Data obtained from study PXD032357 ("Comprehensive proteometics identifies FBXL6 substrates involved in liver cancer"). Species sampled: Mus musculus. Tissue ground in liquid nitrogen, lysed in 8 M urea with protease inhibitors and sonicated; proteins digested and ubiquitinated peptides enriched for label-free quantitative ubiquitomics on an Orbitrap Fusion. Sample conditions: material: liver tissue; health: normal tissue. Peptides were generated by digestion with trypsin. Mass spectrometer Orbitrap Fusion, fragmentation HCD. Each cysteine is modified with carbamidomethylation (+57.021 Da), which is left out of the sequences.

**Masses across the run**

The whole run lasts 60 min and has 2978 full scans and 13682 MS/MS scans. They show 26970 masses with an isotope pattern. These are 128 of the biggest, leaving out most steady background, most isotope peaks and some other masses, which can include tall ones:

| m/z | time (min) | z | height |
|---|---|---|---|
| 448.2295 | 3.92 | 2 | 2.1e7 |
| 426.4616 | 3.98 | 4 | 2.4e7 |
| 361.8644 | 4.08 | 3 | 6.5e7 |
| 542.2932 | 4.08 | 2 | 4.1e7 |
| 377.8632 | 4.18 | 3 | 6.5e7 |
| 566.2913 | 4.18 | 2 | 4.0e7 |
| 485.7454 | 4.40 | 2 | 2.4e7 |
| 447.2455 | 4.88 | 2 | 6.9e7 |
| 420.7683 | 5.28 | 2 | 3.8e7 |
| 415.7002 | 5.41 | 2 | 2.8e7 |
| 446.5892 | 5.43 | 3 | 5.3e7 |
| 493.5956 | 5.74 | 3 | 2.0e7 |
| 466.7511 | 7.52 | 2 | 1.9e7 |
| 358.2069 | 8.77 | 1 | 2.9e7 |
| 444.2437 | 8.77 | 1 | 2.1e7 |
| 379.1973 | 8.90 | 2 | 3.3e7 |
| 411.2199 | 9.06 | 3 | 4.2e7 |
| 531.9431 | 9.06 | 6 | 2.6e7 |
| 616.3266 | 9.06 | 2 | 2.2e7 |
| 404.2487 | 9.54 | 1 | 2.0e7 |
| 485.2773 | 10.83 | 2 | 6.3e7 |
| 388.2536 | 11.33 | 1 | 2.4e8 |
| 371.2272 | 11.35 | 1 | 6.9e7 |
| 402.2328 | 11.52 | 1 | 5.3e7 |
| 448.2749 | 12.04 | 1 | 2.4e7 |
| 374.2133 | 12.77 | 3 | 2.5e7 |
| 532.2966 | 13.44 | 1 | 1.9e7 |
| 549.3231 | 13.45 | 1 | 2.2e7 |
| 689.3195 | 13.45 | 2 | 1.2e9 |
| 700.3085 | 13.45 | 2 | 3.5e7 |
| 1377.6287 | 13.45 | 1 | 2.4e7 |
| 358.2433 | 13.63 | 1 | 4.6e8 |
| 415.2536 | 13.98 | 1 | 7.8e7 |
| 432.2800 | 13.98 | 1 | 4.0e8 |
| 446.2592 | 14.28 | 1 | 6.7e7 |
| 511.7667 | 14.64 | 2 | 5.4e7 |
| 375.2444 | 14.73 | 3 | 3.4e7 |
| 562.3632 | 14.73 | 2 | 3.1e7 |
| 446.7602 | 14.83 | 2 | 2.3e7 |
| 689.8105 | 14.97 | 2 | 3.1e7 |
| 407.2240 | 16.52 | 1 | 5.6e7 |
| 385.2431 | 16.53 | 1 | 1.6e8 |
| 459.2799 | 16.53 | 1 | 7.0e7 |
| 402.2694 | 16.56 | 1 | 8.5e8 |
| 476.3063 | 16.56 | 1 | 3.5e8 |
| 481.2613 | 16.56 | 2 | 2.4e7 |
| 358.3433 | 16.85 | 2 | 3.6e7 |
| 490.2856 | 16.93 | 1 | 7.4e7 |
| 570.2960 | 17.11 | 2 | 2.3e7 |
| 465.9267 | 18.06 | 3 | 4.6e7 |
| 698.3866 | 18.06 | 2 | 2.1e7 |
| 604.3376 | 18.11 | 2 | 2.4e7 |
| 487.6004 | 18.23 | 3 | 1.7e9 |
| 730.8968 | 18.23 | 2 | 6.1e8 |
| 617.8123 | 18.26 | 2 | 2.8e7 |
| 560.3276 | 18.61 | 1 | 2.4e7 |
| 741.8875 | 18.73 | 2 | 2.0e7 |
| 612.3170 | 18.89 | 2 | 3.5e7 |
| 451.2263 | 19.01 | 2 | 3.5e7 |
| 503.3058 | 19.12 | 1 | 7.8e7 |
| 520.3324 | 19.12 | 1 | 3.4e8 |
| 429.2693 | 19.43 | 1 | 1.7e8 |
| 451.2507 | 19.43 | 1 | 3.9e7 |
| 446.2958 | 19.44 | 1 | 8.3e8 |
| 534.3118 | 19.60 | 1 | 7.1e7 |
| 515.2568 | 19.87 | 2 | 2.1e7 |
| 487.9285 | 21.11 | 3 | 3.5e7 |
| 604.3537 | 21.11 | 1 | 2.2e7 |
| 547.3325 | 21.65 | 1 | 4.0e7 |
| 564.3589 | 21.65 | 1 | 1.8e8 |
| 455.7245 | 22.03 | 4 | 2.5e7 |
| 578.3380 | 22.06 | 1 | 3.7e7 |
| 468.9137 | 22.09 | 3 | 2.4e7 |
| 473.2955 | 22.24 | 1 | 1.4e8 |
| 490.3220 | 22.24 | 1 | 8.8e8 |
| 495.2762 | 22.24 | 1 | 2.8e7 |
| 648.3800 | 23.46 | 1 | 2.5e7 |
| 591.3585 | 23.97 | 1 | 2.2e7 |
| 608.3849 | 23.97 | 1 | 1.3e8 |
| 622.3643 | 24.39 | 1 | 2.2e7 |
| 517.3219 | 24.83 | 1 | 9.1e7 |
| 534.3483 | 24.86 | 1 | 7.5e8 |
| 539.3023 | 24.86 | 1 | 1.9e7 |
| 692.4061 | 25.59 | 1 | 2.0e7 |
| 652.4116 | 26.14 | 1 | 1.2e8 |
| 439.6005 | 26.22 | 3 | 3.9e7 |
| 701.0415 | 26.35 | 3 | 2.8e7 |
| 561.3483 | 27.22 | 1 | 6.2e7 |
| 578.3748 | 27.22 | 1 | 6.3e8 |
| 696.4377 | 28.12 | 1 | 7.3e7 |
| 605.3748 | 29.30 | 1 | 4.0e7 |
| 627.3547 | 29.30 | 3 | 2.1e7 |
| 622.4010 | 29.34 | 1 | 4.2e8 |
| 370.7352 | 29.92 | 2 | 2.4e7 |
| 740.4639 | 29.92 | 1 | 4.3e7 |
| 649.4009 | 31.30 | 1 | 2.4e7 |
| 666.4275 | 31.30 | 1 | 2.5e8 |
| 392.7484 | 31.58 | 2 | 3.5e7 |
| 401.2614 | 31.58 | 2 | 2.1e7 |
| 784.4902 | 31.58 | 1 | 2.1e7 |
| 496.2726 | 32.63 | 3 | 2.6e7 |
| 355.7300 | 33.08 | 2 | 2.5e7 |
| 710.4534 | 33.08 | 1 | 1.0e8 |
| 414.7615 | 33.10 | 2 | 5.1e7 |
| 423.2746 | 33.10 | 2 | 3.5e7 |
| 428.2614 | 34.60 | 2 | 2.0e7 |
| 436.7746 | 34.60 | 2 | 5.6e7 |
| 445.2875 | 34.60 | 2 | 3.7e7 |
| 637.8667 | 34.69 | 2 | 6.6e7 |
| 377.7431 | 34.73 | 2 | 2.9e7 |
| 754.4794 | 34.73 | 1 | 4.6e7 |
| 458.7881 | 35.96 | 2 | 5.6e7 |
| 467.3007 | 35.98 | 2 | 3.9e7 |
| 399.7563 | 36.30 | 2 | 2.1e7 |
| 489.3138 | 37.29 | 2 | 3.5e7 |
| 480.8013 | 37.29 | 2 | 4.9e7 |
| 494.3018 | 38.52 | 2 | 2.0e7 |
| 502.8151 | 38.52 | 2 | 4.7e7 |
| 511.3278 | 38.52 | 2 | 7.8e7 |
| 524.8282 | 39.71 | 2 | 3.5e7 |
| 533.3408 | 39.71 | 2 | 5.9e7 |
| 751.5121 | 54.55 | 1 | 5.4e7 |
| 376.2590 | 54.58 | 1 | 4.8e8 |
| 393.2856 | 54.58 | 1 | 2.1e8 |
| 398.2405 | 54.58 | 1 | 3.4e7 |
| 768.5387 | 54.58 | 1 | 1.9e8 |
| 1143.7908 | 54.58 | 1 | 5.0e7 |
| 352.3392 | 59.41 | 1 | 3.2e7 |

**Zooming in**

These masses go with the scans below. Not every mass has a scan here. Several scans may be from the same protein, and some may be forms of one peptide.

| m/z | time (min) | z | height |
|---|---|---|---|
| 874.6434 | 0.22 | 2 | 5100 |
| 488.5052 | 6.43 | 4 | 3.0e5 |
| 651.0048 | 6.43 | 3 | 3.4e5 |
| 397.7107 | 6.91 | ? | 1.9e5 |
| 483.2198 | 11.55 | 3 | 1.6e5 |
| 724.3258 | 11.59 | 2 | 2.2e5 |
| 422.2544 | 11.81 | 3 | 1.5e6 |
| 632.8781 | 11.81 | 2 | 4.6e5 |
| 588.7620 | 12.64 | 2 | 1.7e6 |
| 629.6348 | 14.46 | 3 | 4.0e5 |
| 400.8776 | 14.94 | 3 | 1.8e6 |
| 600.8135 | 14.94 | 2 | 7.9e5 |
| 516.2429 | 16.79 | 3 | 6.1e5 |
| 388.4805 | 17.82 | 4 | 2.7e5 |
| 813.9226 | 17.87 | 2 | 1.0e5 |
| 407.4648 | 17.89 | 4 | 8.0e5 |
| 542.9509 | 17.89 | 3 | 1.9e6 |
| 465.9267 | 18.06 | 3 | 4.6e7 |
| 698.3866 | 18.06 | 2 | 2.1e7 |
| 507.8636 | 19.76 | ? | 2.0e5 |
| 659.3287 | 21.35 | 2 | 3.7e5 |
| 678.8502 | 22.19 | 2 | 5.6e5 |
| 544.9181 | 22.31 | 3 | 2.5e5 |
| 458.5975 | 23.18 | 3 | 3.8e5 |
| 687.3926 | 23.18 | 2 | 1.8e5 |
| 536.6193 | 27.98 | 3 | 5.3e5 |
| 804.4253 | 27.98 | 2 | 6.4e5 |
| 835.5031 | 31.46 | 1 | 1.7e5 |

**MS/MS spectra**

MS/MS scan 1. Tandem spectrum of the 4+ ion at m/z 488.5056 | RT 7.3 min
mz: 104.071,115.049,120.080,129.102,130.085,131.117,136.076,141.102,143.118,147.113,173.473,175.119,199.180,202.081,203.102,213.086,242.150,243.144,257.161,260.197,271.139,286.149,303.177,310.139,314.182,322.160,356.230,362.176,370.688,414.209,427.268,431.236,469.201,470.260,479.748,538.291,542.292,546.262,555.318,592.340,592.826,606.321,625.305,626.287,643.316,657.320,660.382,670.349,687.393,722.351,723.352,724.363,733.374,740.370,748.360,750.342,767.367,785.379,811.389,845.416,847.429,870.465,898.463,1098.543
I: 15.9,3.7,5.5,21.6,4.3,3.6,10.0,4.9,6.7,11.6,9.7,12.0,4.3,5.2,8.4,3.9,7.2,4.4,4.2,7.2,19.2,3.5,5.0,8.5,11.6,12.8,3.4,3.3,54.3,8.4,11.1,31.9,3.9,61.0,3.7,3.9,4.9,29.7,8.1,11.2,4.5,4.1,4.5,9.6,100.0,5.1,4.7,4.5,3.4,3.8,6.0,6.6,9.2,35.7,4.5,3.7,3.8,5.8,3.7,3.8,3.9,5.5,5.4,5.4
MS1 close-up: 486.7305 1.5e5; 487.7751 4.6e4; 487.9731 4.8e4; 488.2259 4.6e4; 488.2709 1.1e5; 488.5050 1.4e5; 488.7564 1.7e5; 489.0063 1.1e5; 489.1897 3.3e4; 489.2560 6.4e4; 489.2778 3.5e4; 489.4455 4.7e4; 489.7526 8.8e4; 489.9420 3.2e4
Fragment annotation:
ion	m/z
y1	175.12
internal PD	213.09
internal IQ	242.15
y2-NH3	286.15
y2	303.18
internal PPD	310.14
b2	314.18
y5++	322.16
internal K(gg)I	356.23
y6-NH3++	362.18
y6++	370.69
y3-NH3	414.21
b3	427.27
y3	431.24
internal PDQQ	469.20
b4-NH3	538.29
internal K(gg)EGI	542.29
y4	546.26
b4	555.32
b9++	606.32
y5-H2O	625.31
y5-NH3	626.29
y5	643.32
b5	670.35
y6-H2O	722.35
y6	740.37
b8	1098.54
Match: AK(gg)IQDK(gg)EGIPPDQQR
Assignment confidence: fairly confident, 85%
Alternatives: none
From: Ubiquitin-ribosomal protein eS31 fusion protein (Rps27a, P62983) (or a close relative)

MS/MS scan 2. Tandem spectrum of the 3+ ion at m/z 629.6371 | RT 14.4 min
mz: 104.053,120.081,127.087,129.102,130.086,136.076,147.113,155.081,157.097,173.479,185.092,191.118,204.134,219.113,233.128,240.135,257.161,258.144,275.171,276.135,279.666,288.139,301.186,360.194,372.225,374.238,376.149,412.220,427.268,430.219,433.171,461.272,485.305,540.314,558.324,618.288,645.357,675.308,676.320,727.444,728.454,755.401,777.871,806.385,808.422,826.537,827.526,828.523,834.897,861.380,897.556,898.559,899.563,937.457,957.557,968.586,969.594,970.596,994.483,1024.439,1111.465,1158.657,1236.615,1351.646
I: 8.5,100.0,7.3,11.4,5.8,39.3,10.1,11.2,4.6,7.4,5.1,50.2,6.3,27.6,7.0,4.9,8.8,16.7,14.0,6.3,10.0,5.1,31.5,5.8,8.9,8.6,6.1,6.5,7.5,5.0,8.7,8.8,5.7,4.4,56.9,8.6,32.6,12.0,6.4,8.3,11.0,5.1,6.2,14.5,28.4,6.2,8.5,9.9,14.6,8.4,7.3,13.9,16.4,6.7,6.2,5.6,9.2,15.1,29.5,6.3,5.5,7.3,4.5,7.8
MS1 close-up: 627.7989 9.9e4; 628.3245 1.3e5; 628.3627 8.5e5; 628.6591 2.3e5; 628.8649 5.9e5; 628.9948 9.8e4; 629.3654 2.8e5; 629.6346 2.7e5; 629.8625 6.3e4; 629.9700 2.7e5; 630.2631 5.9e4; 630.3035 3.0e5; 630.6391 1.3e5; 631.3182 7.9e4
Fragment annotation:
ion	m/z
immonium F	120.08
internal GP-CO	127.09
y1-H2O	129.10
y1-NH3	130.09
immonium Y	136.08
y1	147.11
internal GP	155.08
internal SP-CO	157.10
internal SP	185.09
a2	191.12
b2	219.11
y2-H2O	257.16
y2-NH3	258.14
y2	275.17
b3	276.14
y5++	279.67
y3	374.24
internal PYD	376.15
internal PSVQ	412.22
internal GPYD	433.17
y4	461.27
y5-H2O	540.31
y5	558.32
internal PYDK(gg)	618.29
y6	645.36
internal PYDK(gg)G	675.31
y13++	806.39
y7	808.42
y14++	834.90
y8	937.46
y9	994.48
y10	1236.62
y11	1351.65
Match: FAGPYDK(gg)GEYSPSVQK
Assignment confidence: confident, 99%
Alternatives: none
From: Uricase (Uox, P25688)

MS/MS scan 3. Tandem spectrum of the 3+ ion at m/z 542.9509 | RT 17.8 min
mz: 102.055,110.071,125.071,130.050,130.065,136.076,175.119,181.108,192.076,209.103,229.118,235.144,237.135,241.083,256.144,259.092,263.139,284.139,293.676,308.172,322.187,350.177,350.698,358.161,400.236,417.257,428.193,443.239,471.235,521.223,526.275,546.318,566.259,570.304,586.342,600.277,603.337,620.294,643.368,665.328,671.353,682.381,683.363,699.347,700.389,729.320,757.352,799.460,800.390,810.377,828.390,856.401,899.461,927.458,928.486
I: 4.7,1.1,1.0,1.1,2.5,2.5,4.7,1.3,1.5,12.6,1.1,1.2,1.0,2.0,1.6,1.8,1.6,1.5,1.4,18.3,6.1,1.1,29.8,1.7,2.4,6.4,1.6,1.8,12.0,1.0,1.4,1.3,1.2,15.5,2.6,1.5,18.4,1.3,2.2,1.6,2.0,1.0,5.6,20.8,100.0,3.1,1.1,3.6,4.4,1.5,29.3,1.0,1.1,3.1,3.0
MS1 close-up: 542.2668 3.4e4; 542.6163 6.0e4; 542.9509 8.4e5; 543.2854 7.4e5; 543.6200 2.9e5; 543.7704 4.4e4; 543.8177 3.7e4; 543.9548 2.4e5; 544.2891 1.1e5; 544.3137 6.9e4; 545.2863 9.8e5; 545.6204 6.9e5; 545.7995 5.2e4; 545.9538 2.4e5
Fragment annotation:
ion	m/z
immonium E	102.06
immonium H	110.07
immonium Y	136.08
y1	175.12
a2	181.11
b2	209.10
internal VE	229.12
internal VY-CO	235.14
internal HV	237.14
internal EE-H2O	241.08
internal PW-CO	256.14
internal EE	259.09
internal VY	263.14
internal PW	284.14
b3	308.17
b6++	350.18
y4++	350.70
internal VEE	358.16
y5++	400.24
y2	417.26
a4	443.24
b4	471.24
internal YVEE	521.22
internal PWK(gg)	526.28
b5	570.30
y3	603.34
a6	671.35
y4-H2O	682.38
y4-NH3	683.36
b6	699.35
y4	700.39
y5	799.46
a7	800.39
b7-H2O	810.38
b7	828.39
a8	899.46
b8	927.46
Match: AHVYVEEVPWK(gg)R
Assignment confidence: confident, 99%
Alternatives: none
From: Uricase (Uox, P25688)

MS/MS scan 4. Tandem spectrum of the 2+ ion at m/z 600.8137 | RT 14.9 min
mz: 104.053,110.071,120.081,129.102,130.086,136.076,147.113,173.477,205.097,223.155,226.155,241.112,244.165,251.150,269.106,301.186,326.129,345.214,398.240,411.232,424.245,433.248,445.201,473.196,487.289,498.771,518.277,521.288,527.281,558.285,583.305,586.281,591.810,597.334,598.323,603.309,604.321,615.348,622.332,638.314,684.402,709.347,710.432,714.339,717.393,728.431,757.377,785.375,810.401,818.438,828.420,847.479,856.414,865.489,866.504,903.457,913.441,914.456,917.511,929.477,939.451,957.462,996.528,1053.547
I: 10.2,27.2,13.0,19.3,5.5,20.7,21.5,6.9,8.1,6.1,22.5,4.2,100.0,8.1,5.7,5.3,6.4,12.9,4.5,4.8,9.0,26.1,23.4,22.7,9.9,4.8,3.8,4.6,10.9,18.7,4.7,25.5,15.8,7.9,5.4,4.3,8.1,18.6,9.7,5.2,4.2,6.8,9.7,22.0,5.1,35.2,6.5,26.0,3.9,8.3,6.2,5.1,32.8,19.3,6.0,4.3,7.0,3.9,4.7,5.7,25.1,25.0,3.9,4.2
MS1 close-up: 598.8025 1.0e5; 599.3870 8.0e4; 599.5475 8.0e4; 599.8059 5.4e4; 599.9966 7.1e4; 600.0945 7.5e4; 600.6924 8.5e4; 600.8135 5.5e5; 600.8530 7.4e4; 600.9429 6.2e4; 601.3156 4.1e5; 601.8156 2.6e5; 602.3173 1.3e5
Fragment annotation:
ion	m/z
immonium M	104.05
immonium H	110.07
immonium F	120.08
y1-H2O	129.10
y1-NH3	130.09
y1	147.11
b2	205.10
internal HL-CO	223.16
y2-H2O	226.16
internal MH-CO	241.11
y2	244.17
internal HL	251.15
internal MH	269.11
internal GMH	326.13
y3	345.21
y4-H2O	398.24
y8-H2O++	424.25
y8++	433.25
a4	445.20
b4	473.20
y5	487.29
y9++	498.77
y10-H2O++	518.28
y10++	527.28
a5	558.29
b5	586.28
prec-H2O++	591.81
y6-H2O	597.33
y6-NH3	598.32
y6	615.35
b6	714.34
y7	728.43
a7	757.38
b7	785.38
a8	828.42
y8-H2O	847.48
b8	856.41
y8	865.49
b9-H2O	939.45
b9	957.46
y9	996.53
y10	1053.55
Match: FGMHLQAATPK
Assignment confidence: confident, 99%
Alternatives: none
From: Ornithine transcarbamylase, mitochondrial (Otc, P11725)

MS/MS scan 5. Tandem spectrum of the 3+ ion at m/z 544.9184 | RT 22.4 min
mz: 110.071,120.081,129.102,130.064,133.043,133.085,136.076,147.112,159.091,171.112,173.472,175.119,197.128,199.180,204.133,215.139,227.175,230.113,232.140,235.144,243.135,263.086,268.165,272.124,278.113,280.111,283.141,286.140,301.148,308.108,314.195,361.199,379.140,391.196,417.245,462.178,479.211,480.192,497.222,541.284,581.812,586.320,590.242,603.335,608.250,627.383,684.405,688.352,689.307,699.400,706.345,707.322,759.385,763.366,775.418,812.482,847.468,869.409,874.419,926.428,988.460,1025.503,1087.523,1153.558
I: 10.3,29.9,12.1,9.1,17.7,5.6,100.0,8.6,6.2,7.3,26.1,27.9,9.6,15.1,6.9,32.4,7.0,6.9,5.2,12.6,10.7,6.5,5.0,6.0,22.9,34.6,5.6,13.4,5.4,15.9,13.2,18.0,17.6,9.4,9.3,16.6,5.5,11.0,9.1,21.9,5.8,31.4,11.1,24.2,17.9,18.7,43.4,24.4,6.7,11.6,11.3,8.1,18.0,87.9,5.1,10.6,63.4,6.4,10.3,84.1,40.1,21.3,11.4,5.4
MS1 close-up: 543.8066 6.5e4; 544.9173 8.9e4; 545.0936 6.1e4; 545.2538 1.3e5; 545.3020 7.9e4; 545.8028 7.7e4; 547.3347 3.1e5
Fragment annotation:
ion	m/z
immonium F	120.08
a1	133.04
immonium Y	136.08
immonium W	159.09
y1	175.12
internal TQ	230.11
a2	280.11
b2	308.11
y2	361.20
b3	379.14
internal QVY	391.20
b4-H2O	462.18
b4	480.19
b5-H2O	590.24
y3	603.34
b5	608.25
b6-H2O	689.31
b6	707.32
y4	763.37
y5	926.43
y6	1025.50
y7	1153.56
Match: CFATQVYCK(gg)WR
Assignment confidence: confident, 99%
Alternatives: none
From: Uricase (Uox, P25688)

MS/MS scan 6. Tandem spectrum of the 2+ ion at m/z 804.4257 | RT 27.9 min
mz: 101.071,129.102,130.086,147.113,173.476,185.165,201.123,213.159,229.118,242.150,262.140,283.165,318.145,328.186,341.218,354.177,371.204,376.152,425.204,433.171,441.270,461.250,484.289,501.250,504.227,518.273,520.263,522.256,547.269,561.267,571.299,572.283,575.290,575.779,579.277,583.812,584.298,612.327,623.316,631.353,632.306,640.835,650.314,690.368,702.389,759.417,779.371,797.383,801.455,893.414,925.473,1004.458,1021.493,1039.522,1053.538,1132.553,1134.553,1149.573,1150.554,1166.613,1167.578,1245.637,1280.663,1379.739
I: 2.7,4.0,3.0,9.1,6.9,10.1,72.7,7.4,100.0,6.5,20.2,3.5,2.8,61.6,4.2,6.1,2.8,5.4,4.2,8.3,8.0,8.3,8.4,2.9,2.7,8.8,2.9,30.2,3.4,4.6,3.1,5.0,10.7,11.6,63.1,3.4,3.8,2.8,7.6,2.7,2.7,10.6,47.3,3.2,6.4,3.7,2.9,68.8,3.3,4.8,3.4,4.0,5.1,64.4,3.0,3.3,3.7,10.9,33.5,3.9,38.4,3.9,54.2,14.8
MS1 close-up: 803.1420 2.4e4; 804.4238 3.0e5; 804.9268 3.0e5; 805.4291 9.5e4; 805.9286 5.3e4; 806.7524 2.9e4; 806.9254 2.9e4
Fragment annotation:
ion	m/z
immonium Q	101.07
y1-H2O	129.10
y1-NH3	130.09
y1	147.11
internal IV-CO	185.17
a2	201.12
internal IV	213.16
b2	229.12
internal LQ	242.15
y2	262.14
internal GPY	318.15
b3	328.19
internal VLQ	341.22
internal QK(gg)	371.20
internal PYD	376.15
y3	425.20
internal GPYD	433.17
b4	441.27
internal K(gg)FA	461.25
internal LQK(gg)	484.29
internal QK(gg)F	518.27
y8++	520.26
y4	522.26
y5-H2O	561.27
y9-H2O++	575.29
y9-NH3++	575.78
y5	579.28
b10-NH3++	583.81
y9++	584.30
internal LQK(gg)F	631.35
y6-H2O	632.31
y10++	640.84
y6	650.31
y11++	690.37
y7-H2O	779.37
y7	797.38
y8	1039.52
y9-H2O	1149.57
y9-NH3	1150.55
b10-NH3	1166.61
y9	1167.58
y10	1280.66
y11	1379.74
Match: DIVLQK(gg)FAGPYDK
Assignment confidence: confident, 99%
Alternatives: none
From: Uricase (Uox, P25688)

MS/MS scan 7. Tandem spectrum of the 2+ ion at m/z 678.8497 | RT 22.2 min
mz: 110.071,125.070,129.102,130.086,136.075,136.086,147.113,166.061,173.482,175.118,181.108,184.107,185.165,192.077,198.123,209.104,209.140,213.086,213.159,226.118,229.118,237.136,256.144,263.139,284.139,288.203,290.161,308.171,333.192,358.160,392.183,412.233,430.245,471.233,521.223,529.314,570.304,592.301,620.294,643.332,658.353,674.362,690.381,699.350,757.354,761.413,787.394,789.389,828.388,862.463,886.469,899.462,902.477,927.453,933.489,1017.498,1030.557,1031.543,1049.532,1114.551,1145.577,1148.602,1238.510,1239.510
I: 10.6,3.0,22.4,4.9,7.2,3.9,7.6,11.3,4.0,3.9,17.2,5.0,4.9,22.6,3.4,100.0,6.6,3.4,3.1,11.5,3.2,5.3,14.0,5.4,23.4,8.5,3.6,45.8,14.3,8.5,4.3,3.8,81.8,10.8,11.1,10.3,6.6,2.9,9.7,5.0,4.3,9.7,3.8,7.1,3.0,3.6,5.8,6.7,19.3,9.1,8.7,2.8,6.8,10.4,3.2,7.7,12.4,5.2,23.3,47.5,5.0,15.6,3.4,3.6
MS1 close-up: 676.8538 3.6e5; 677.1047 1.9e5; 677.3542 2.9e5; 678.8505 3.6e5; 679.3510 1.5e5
Relative to scan 3, this peptide measures about 270.15 Da lighter. The peaks in common include scan 3's b2, b3, b4, b5, b6, b7 and b8. Shifted by that mass: that scan's y2 to 147.11 (y1 here), y3 to 333.19 (y2 here), y4 to 430.25 (y3 here), y5 to 529.31 (y4 here).
Fragment annotation:
ion	m/z
immonium H	110.07
y1-H2O	129.10
y1-NH3	130.09
immonium Y	136.08
y1	147.11
a2	181.11
b2	209.10
internal HV-CO	209.14
internal VE	229.12
internal HV	237.14
internal PW-CO	256.14
internal VY	263.14
internal PW	284.14
b3-H2O	290.16
b3	308.17
y2	333.19
internal VEE	358.16
internal YVE	392.18
y3-H2O	412.23
y3	430.25
b4	471.23
internal YVEE	521.22
y4	529.31
b5	570.30
y10++	643.33
y5	658.35
b6	699.35
y6	787.39
b7	828.39
y7	886.47
a8	899.46
b8	927.45
y8	1049.53
y9	1148.60
Match: AHVYVEEVPWK
Assignment confidence: confident, 99%
Alternatives: none
From: Uricase (Uox, P25688)

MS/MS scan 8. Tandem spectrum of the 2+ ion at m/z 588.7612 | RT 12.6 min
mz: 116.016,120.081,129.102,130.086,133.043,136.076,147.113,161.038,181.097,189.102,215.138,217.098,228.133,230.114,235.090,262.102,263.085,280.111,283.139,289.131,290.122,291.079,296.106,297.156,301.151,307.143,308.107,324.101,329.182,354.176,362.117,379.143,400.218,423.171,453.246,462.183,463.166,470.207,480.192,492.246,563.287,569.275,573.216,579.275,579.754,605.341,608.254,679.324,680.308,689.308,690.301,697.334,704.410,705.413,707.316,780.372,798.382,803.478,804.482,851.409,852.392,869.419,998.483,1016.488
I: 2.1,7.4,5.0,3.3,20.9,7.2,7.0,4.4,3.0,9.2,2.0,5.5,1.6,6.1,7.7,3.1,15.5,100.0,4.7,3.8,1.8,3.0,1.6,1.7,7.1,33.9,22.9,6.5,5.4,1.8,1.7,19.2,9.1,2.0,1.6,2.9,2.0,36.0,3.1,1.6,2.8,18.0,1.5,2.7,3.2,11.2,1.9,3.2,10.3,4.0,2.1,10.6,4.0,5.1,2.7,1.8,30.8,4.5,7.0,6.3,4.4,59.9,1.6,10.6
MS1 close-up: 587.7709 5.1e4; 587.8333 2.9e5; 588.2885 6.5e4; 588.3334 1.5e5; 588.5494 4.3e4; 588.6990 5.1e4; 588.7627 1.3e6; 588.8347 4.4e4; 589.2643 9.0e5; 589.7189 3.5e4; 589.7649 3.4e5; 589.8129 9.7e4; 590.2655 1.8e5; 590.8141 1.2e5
Relative to scan 5, the neutral mass is about 456.23 Da lighter. The peaks in common include scan 5's b2, b3, b4, b5 and b6. Moved by the same mass: scan 5's y3 to 147.11 (y1 here), y4 to 307.14 (y2 here), y5 to 470.21 (y3 here), y6 to 569.28 (y4 here), y7 to 697.33 (y5 here).
Fragment annotation:
ion	m/z
immonium F	120.08
y1-H2O	129.10
y1-NH3	130.09
a1	133.04
immonium Y	136.08
y1	147.11
internal QV	228.13
internal TQ	230.11
a2	280.11
internal ATQ-H2O	283.14
y2-H2O	289.13
internal YC-CO	296.11
internal ATQ	301.15
y2	307.14
b2	308.11
internal YC	324.10
internal TQV	329.18
b3	379.14
internal ATQV	400.22
internal VYC	423.17
b4-H2O	462.18
y3	470.21
b4	480.19
internal TQVY	492.25
y4	569.28
prec-H2O++	579.75
b5	608.25
a6	679.32
y5-NH3	680.31
b6-H2O	689.31
y5	697.33
b6	707.32
y6-H2O	780.37
y6	798.38
y7-H2O	851.41
y7-NH3	852.39
y7	869.42
y8-H2O	998.48
y8	1016.49
Match: CFATQVYCK
Assignment confidence: confident, 99%
Alternatives: none
From: Uricase (Uox, P25688)

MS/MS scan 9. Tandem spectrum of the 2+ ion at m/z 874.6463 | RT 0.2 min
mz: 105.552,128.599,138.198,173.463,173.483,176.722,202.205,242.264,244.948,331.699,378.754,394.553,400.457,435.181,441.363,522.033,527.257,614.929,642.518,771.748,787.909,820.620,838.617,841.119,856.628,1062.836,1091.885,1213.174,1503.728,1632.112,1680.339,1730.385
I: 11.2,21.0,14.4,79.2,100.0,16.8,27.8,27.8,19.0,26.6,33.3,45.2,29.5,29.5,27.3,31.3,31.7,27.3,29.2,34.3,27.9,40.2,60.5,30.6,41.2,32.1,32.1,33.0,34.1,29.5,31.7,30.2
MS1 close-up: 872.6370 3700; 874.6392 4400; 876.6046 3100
Fragment annotation: none made
Match: no confident match

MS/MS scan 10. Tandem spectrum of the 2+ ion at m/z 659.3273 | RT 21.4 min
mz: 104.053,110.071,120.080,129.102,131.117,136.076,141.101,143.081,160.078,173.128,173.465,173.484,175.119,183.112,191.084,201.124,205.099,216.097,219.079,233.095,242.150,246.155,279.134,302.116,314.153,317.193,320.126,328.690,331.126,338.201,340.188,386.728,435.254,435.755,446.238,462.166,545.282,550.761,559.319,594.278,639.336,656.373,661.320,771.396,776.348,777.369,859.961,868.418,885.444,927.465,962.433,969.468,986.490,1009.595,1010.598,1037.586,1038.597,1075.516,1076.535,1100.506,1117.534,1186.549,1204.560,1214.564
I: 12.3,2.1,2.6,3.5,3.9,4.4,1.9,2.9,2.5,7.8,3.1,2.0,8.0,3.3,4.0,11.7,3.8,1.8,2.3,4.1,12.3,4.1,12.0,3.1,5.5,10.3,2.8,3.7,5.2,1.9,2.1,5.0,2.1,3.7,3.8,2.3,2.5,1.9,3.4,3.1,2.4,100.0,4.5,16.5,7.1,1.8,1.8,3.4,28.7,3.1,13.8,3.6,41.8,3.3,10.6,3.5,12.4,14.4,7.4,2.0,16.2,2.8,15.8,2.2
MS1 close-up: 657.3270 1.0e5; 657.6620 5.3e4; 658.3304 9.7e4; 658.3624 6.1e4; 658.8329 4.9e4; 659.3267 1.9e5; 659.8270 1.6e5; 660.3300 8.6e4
Fragment annotation:
ion	m/z
immonium M	104.05
internal AA	143.08
a2	173.13
y1	175.12
b2-H2O	183.11
internal SM-CO	191.08
b2	201.12
internal MT-CO	205.10
internal TN	216.10
internal SM	219.08
internal MT	233.10
y2	246.16
internal SMT-H2O	302.12
b3-H2O	314.15
y3	317.19
internal SMT	320.13
y6++	328.69
internal TND	331.13
internal PLE	340.19
y4	446.24
internal MTND	462.17
y10-NH3++	550.76
y5	559.32
y11-NH3++	594.28
y6	656.37
y7	771.40
y8-NH3	868.42
y8	885.44
y9-NH3	969.47
y9	986.49
y10-NH3	1100.51
y10	1117.53
y11-H2O	1186.55
y11	1204.56
Match: LSMTNDPLEAAR
Assignment confidence: confident, 99%
Alternatives: none
From: Ornithine transcarbamylase, mitochondrial (Otc, P11725)

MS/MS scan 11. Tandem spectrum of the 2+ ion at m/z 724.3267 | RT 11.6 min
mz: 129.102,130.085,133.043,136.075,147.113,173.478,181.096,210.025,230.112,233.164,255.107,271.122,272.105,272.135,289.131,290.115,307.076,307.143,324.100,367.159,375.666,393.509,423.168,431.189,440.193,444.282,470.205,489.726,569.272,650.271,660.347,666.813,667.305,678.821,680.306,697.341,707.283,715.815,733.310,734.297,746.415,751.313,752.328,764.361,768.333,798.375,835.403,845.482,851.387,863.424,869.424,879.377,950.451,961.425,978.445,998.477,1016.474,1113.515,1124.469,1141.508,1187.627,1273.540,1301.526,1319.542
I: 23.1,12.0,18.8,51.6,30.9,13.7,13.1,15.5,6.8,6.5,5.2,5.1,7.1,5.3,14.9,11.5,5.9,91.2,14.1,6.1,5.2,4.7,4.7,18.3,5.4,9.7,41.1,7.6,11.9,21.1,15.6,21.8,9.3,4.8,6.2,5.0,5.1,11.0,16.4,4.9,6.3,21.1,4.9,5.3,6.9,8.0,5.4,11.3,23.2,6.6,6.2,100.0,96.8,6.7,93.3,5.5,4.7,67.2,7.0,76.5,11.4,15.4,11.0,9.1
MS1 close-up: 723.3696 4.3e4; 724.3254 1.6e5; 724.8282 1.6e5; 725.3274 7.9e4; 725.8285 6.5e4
Compared with scan 8, the neutral mass is about 271.13 Da heavier. The peaks in common include that scan's y1, y2, y3, y4, y5, y6, y7 and y8. Moved by the same mass: that scan's b3 to 650.27 (b5 here), b4 to 751.31 (b6 here), b5 to 879.38 (b7 here), b6 to 978.45 (b8 here).
Fragment annotation:
ion	m/z
y1-H2O	129.10
y1-NH3	130.09
immonium C(cam)	133.04
immonium Y	136.08
y1	147.11
internal TQ	230.11
b2-NH3	255.11
b2	272.14
y2-H2O	289.13
y2-NH3	290.12
y2	307.14
internal YC	324.10
b6-H2O++	367.16
internal VYC	423.17
b7-H2O++	431.19
b7++	440.19
y3	470.21
b8++	489.73
y4	569.27
b5	650.27
y10++	666.81
y5-NH3	680.31
y5	697.34
prec-NH3++	715.82
b6-H2O	733.31
b6-NH3	734.30
b6	751.31
y6	798.38
a7	851.39
y7	869.42
b7	879.38
a8	950.45
b8-NH3	961.43
b8	978.45
y8-H2O	998.48
y8	1016.47
a9	1113.52
b9-NH3	1124.47
b9	1141.51
a10	1273.54
b10	1301.53
Match: DRCFATQVYCK
Assignment confidence: confident, 99%
Alternatives: none
From: Uricase (Uox, P25688)

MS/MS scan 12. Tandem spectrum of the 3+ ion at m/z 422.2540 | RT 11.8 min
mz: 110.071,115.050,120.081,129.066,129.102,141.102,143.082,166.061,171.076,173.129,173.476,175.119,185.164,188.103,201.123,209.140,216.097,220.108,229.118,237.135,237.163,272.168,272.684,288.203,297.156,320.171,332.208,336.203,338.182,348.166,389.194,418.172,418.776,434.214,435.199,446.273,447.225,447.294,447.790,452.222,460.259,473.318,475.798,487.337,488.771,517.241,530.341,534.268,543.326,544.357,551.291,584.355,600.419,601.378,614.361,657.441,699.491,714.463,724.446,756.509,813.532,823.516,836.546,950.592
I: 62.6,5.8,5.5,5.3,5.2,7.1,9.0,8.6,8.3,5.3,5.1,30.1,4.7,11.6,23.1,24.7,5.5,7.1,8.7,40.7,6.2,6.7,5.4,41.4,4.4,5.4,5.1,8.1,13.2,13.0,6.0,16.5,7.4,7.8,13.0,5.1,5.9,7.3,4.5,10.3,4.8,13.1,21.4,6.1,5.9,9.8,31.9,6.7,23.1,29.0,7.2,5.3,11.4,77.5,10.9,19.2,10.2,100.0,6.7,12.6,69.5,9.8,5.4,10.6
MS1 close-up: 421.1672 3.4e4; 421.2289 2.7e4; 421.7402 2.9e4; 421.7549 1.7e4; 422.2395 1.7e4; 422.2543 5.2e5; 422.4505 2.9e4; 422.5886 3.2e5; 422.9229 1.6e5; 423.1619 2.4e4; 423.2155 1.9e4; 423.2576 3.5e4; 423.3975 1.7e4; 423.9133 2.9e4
Fragment annotation:
ion	m/z
immonium H	110.07
internal TV-CO	173.13
y1	175.12
a2	188.10
internal TV	201.12
internal VH-CO	209.14
b2	216.10
internal VH	237.14
y2	288.20
b3-H2O	297.16
internal TVH-H2O	320.17
internal VHV	336.20
internal TVH	338.18
b4-H2O	434.21
b4-NH3	435.20
b4	452.22
y7++	475.80
y3	530.34
b5-NH3	534.27
b5	551.29
y4-NH3	584.36
y4	601.38
y5	714.46
y6	813.53
y7	950.59
Match: NTVHVLAK(gg)LR
Assignment confidence: confident, 99%
Alternatives: none
From: Uricase (Uox, P25688)

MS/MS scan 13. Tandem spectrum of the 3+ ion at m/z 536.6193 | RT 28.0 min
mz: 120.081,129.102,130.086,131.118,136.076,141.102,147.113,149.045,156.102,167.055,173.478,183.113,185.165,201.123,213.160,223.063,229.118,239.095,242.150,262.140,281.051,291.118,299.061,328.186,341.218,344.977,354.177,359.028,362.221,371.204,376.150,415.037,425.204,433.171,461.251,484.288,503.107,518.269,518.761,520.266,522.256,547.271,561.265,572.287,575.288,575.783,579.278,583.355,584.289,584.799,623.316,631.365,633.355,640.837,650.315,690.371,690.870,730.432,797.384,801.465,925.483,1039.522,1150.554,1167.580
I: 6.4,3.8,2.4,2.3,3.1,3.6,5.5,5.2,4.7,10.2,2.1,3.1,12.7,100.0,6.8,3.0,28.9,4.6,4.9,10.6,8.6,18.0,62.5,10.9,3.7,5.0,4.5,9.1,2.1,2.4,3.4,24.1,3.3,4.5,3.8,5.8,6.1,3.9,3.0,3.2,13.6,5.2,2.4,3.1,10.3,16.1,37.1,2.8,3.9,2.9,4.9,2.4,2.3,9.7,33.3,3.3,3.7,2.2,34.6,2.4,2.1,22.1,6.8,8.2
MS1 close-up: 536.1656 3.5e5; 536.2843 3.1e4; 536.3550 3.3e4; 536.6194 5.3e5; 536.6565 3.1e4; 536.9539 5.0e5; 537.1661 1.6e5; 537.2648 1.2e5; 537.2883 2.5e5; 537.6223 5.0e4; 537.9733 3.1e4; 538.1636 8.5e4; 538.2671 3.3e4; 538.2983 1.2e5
The same neutral mass as scan 6, in a different charge state and at about the same time. The peaks in common include scan 6's y6, y7, y8, y8++, y9, y9++, y10++ and y11++.
Fragment annotation:
ion	m/z
immonium F	120.08
y1-H2O	129.10
y1-NH3	130.09
immonium Y	136.08
y1	147.11
internal IV-CO	185.17
a2	201.12
internal IV	213.16
b2	229.12
internal LQ	242.15
y2	262.14
b3	328.19
internal VLQ	341.22
internal QK(gg)	371.20
internal PYD	376.15
y3	425.20
internal GPYD	433.17
internal K(gg)FA	461.25
internal LQK(gg)	484.29
internal QK(gg)F	518.27
y8++	520.27
y4	522.26
y5-H2O	561.27
y9-H2O++	575.29
y9-NH3++	575.78
y5	579.28
internal VLQK(gg)	583.36
y9++	584.29
y10++	640.84
y6	650.32
y11++	690.37
y11++ 13C	690.87
y7	797.38
y8	1039.52
y9-NH3	1150.55
y9	1167.58
Match: DIVLQK(gg)FAGPYDK
Assignment confidence: confident, 99%
Alternatives: none
From: Uricase (Uox, P25688)

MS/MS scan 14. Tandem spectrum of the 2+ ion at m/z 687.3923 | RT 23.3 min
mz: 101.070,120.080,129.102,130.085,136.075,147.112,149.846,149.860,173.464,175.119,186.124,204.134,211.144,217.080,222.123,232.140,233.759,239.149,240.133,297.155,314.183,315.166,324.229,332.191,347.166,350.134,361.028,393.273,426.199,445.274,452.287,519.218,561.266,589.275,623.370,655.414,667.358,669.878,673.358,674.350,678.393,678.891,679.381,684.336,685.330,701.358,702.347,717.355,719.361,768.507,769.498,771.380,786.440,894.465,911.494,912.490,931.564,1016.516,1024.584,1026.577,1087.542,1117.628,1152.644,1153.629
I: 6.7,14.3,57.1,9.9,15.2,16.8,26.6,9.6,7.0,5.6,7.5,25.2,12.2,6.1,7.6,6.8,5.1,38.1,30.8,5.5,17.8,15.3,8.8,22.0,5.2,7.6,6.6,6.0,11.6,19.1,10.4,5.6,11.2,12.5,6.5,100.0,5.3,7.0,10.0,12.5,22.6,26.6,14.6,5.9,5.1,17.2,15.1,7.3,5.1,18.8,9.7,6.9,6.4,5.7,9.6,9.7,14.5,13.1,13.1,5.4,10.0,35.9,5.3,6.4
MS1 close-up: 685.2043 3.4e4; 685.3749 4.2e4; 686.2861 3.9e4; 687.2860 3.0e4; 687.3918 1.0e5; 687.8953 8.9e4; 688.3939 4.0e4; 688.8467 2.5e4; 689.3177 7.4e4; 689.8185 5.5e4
Fragment annotation:
ion	m/z
a1	101.07
y1-H2O	129.10
y1-NH3	130.09
immonium Y	136.08
y1	147.11
y2-H2O	186.12
y2	204.13
internal LP	211.14
b2-H2O	239.15
b2-NH3	240.13
b3-NH3	297.16
b3	314.18
y3-NH3	315.17
internal LPL	324.23
y3	332.19
internal GEY	350.13
b4-NH3	426.20
y4	445.27
internal PLLQ	452.29
y11++	623.37
y6	655.41
prec-H2O++	678.39
prec-NH3++	678.89
b6-H2O	701.36
b6-NH3	702.35
b6	719.36
y7	768.51
b8-H2O	911.49
b8-NH3	912.49
y8	931.56
b9-H2O	1024.58
y10	1117.63
b10-H2O	1152.64
b10-NH3	1153.63
Match: QKGEYLPLLQGK
Assignment confidence: confident, 99%
Alternatives: none
From: Ornithine transcarbamylase, mitochondrial (Otc, P11725)

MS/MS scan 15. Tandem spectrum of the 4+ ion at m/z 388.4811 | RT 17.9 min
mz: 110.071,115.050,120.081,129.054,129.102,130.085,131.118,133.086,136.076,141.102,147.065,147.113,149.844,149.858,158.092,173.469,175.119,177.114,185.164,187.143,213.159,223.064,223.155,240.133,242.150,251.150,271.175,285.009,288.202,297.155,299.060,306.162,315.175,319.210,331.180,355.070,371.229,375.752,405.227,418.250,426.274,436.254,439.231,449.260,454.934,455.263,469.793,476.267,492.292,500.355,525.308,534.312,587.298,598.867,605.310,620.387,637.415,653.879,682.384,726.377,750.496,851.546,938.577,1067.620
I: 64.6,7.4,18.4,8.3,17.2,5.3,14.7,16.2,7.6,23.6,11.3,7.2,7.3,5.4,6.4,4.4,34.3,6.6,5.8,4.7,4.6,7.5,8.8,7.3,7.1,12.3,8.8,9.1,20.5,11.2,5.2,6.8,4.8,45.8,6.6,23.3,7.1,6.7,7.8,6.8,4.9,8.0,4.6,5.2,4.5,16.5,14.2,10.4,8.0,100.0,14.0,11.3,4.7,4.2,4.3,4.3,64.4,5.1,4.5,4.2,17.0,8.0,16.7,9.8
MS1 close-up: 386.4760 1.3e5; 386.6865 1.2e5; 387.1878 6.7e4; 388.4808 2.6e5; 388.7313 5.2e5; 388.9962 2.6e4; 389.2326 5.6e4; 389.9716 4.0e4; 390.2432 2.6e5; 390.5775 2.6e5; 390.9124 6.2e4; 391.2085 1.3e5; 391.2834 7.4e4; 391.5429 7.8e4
Fragment annotation:
ion	m/z
immonium H	110.07
y1-NH3	158.09
y1	175.12
internal LV-CO	185.16
internal LV	213.16
internal LH-CO	223.16
internal IQ	242.15
internal LH	251.15
y2-NH3	271.18
y2	288.20
y5++	319.21
y6++	375.75
y7++	426.27
internal STLH	439.23
y8++	469.79
y4	500.36
y9-H2O++	525.31
y9++	534.31
y5-NH3	620.39
y5	637.42
y11-NH3++	653.88
y6	750.50
y7	851.55
y8	938.58
y9	1067.62
Match: NIQKESTLHLVLR
Assignment confidence: confident, 99%
Alternatives: none
From: Ubiquitin-ribosomal protein eS31 fusion protein (Rps27a, P62983) (or a close relative)

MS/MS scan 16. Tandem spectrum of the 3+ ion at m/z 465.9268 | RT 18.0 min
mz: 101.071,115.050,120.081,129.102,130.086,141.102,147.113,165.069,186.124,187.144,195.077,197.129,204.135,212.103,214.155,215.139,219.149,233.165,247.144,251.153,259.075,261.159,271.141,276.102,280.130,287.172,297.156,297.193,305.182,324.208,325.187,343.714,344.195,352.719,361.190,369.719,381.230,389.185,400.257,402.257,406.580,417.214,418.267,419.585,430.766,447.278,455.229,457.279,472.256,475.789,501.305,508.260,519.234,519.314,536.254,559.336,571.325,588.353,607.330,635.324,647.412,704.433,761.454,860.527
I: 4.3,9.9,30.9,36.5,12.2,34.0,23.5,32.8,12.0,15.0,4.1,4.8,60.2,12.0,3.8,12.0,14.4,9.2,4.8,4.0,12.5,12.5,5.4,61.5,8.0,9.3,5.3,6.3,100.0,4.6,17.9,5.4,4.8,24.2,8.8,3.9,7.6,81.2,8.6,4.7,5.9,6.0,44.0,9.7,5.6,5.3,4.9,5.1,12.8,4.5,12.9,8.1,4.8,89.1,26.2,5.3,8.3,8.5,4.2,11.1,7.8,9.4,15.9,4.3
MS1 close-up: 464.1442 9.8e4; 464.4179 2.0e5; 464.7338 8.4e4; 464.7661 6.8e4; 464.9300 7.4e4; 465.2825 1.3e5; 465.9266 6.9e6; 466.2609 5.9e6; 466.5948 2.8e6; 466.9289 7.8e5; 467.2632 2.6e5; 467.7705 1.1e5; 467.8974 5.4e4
Fragment annotation:
ion	m/z
immonium Q	101.07
immonium F	120.08
y1-H2O	129.10
y1-NH3	130.09
y1	147.11
y2-H2O	186.12
internal TL-CO	187.14
internal TL-H2O	197.13
y2	204.14
b2-CH4SO	212.10
internal TL	215.14
internal FV-CO	219.15
internal IF-CO	233.17
internal FV	247.14
y5-H2O++	251.15
b2-NH3	259.08
internal IF	261.16
b2	276.10
y3-H2O	287.17
y3	305.18
b3-CH4SO	325.19
internal K(gg)T	344.20
a3	361.19
y6++	381.23
b3	389.19
y4-H2O	400.26
y4	418.27
y7++	430.77
internal K(gg)TL	457.28
b4-CH4SO	472.26
y5-H2O	501.31
a4	508.26
y5	519.31
b4	536.25
b5-CH4SO	571.33
a5	607.33
b5	635.32
y6	761.45
y7	860.53
Match: M(ox)QIFVK(gg)TLTGK
Assignment confidence: confident, 99%
Alternatives: none
From: Ubiquitin-ribosomal protein eS31 fusion protein (Rps27a, P62983) (or a close relative)

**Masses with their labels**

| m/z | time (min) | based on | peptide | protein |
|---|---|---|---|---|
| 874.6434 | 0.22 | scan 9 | no label | - |
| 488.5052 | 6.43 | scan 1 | AK(gg)IQDK(gg)EGIPPDQQR | Rps27a (or a close relative) |
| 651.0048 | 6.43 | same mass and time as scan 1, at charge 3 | AK(gg)IQDK(gg)EGIPPDQQR | Rps27a (or a close relative) |
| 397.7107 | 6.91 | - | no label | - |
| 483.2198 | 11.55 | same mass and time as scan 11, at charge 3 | DRCFATQVYCK | Uox |
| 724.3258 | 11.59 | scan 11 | DRCFATQVYCK | Uox |
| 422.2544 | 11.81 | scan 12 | NTVHVLAK(gg)LR | Uox |
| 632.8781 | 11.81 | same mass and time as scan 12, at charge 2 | NTVHVLAK(gg)LR | Uox |
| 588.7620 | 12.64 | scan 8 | CFATQVYCK | Uox |
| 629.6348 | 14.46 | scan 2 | FAGPYDK(gg)GEYSPSVQK | Uox |
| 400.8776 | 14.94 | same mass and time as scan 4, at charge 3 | FGMHLQAATPK | Otc |
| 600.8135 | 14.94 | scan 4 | FGMHLQAATPK | Otc |
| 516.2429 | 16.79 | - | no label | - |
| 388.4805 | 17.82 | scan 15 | NIQKESTLHLVLR | Rps27a (or a close relative) |
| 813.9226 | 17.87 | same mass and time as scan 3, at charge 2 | AHVYVEEVPWK(gg)R | Uox |
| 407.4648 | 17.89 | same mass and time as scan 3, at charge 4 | AHVYVEEVPWK(gg)R | Uox |
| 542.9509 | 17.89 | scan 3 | AHVYVEEVPWK(gg)R | Uox |
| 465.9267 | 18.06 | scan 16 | M(ox)QIFVK(gg)TLTGK | Rps27a (or a close relative) |
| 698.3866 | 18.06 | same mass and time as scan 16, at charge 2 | M(ox)QIFVK(gg)TLTGK | Rps27a (or a close relative) |
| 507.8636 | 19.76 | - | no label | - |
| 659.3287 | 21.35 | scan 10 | LSMTNDPLEAAR | Otc |
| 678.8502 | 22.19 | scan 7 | AHVYVEEVPWK | Uox |
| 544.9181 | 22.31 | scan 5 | CFATQVYCK(gg)WR | Uox |
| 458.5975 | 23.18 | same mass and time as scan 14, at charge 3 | QKGEYLPLLQGK | Otc |
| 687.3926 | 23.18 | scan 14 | QKGEYLPLLQGK | Otc |
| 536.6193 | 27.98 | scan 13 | DIVLQK(gg)FAGPYDK | Uox |
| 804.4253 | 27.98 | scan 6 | DIVLQK(gg)FAGPYDK | Uox |
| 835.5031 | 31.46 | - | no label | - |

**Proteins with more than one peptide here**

- Scans 1, 15 and 16: 3 peptides of Ubiquitin-ribosomal protein eS31 fusion protein (Rps27a, P62983). These scans cover residues 1-11, 28-42 and 60-72 of its 156 residues. Each could also come from a close relative.
- Scans 2, 3, 5, 6, 7, 8, 11, 12 and 13: 8 peptides of Uricase (Uox, P25688). These scans cover residues 73-82, 108-119, 186-198 and 215-236 of its 303 residues.
- Scans 4, 10 and 14: 3 peptides of Ornithine transcarbamylase, mitochondrial (Otc, P11725). These scans cover residues 69-80, 211-221 and 244-255 of its 354 residues.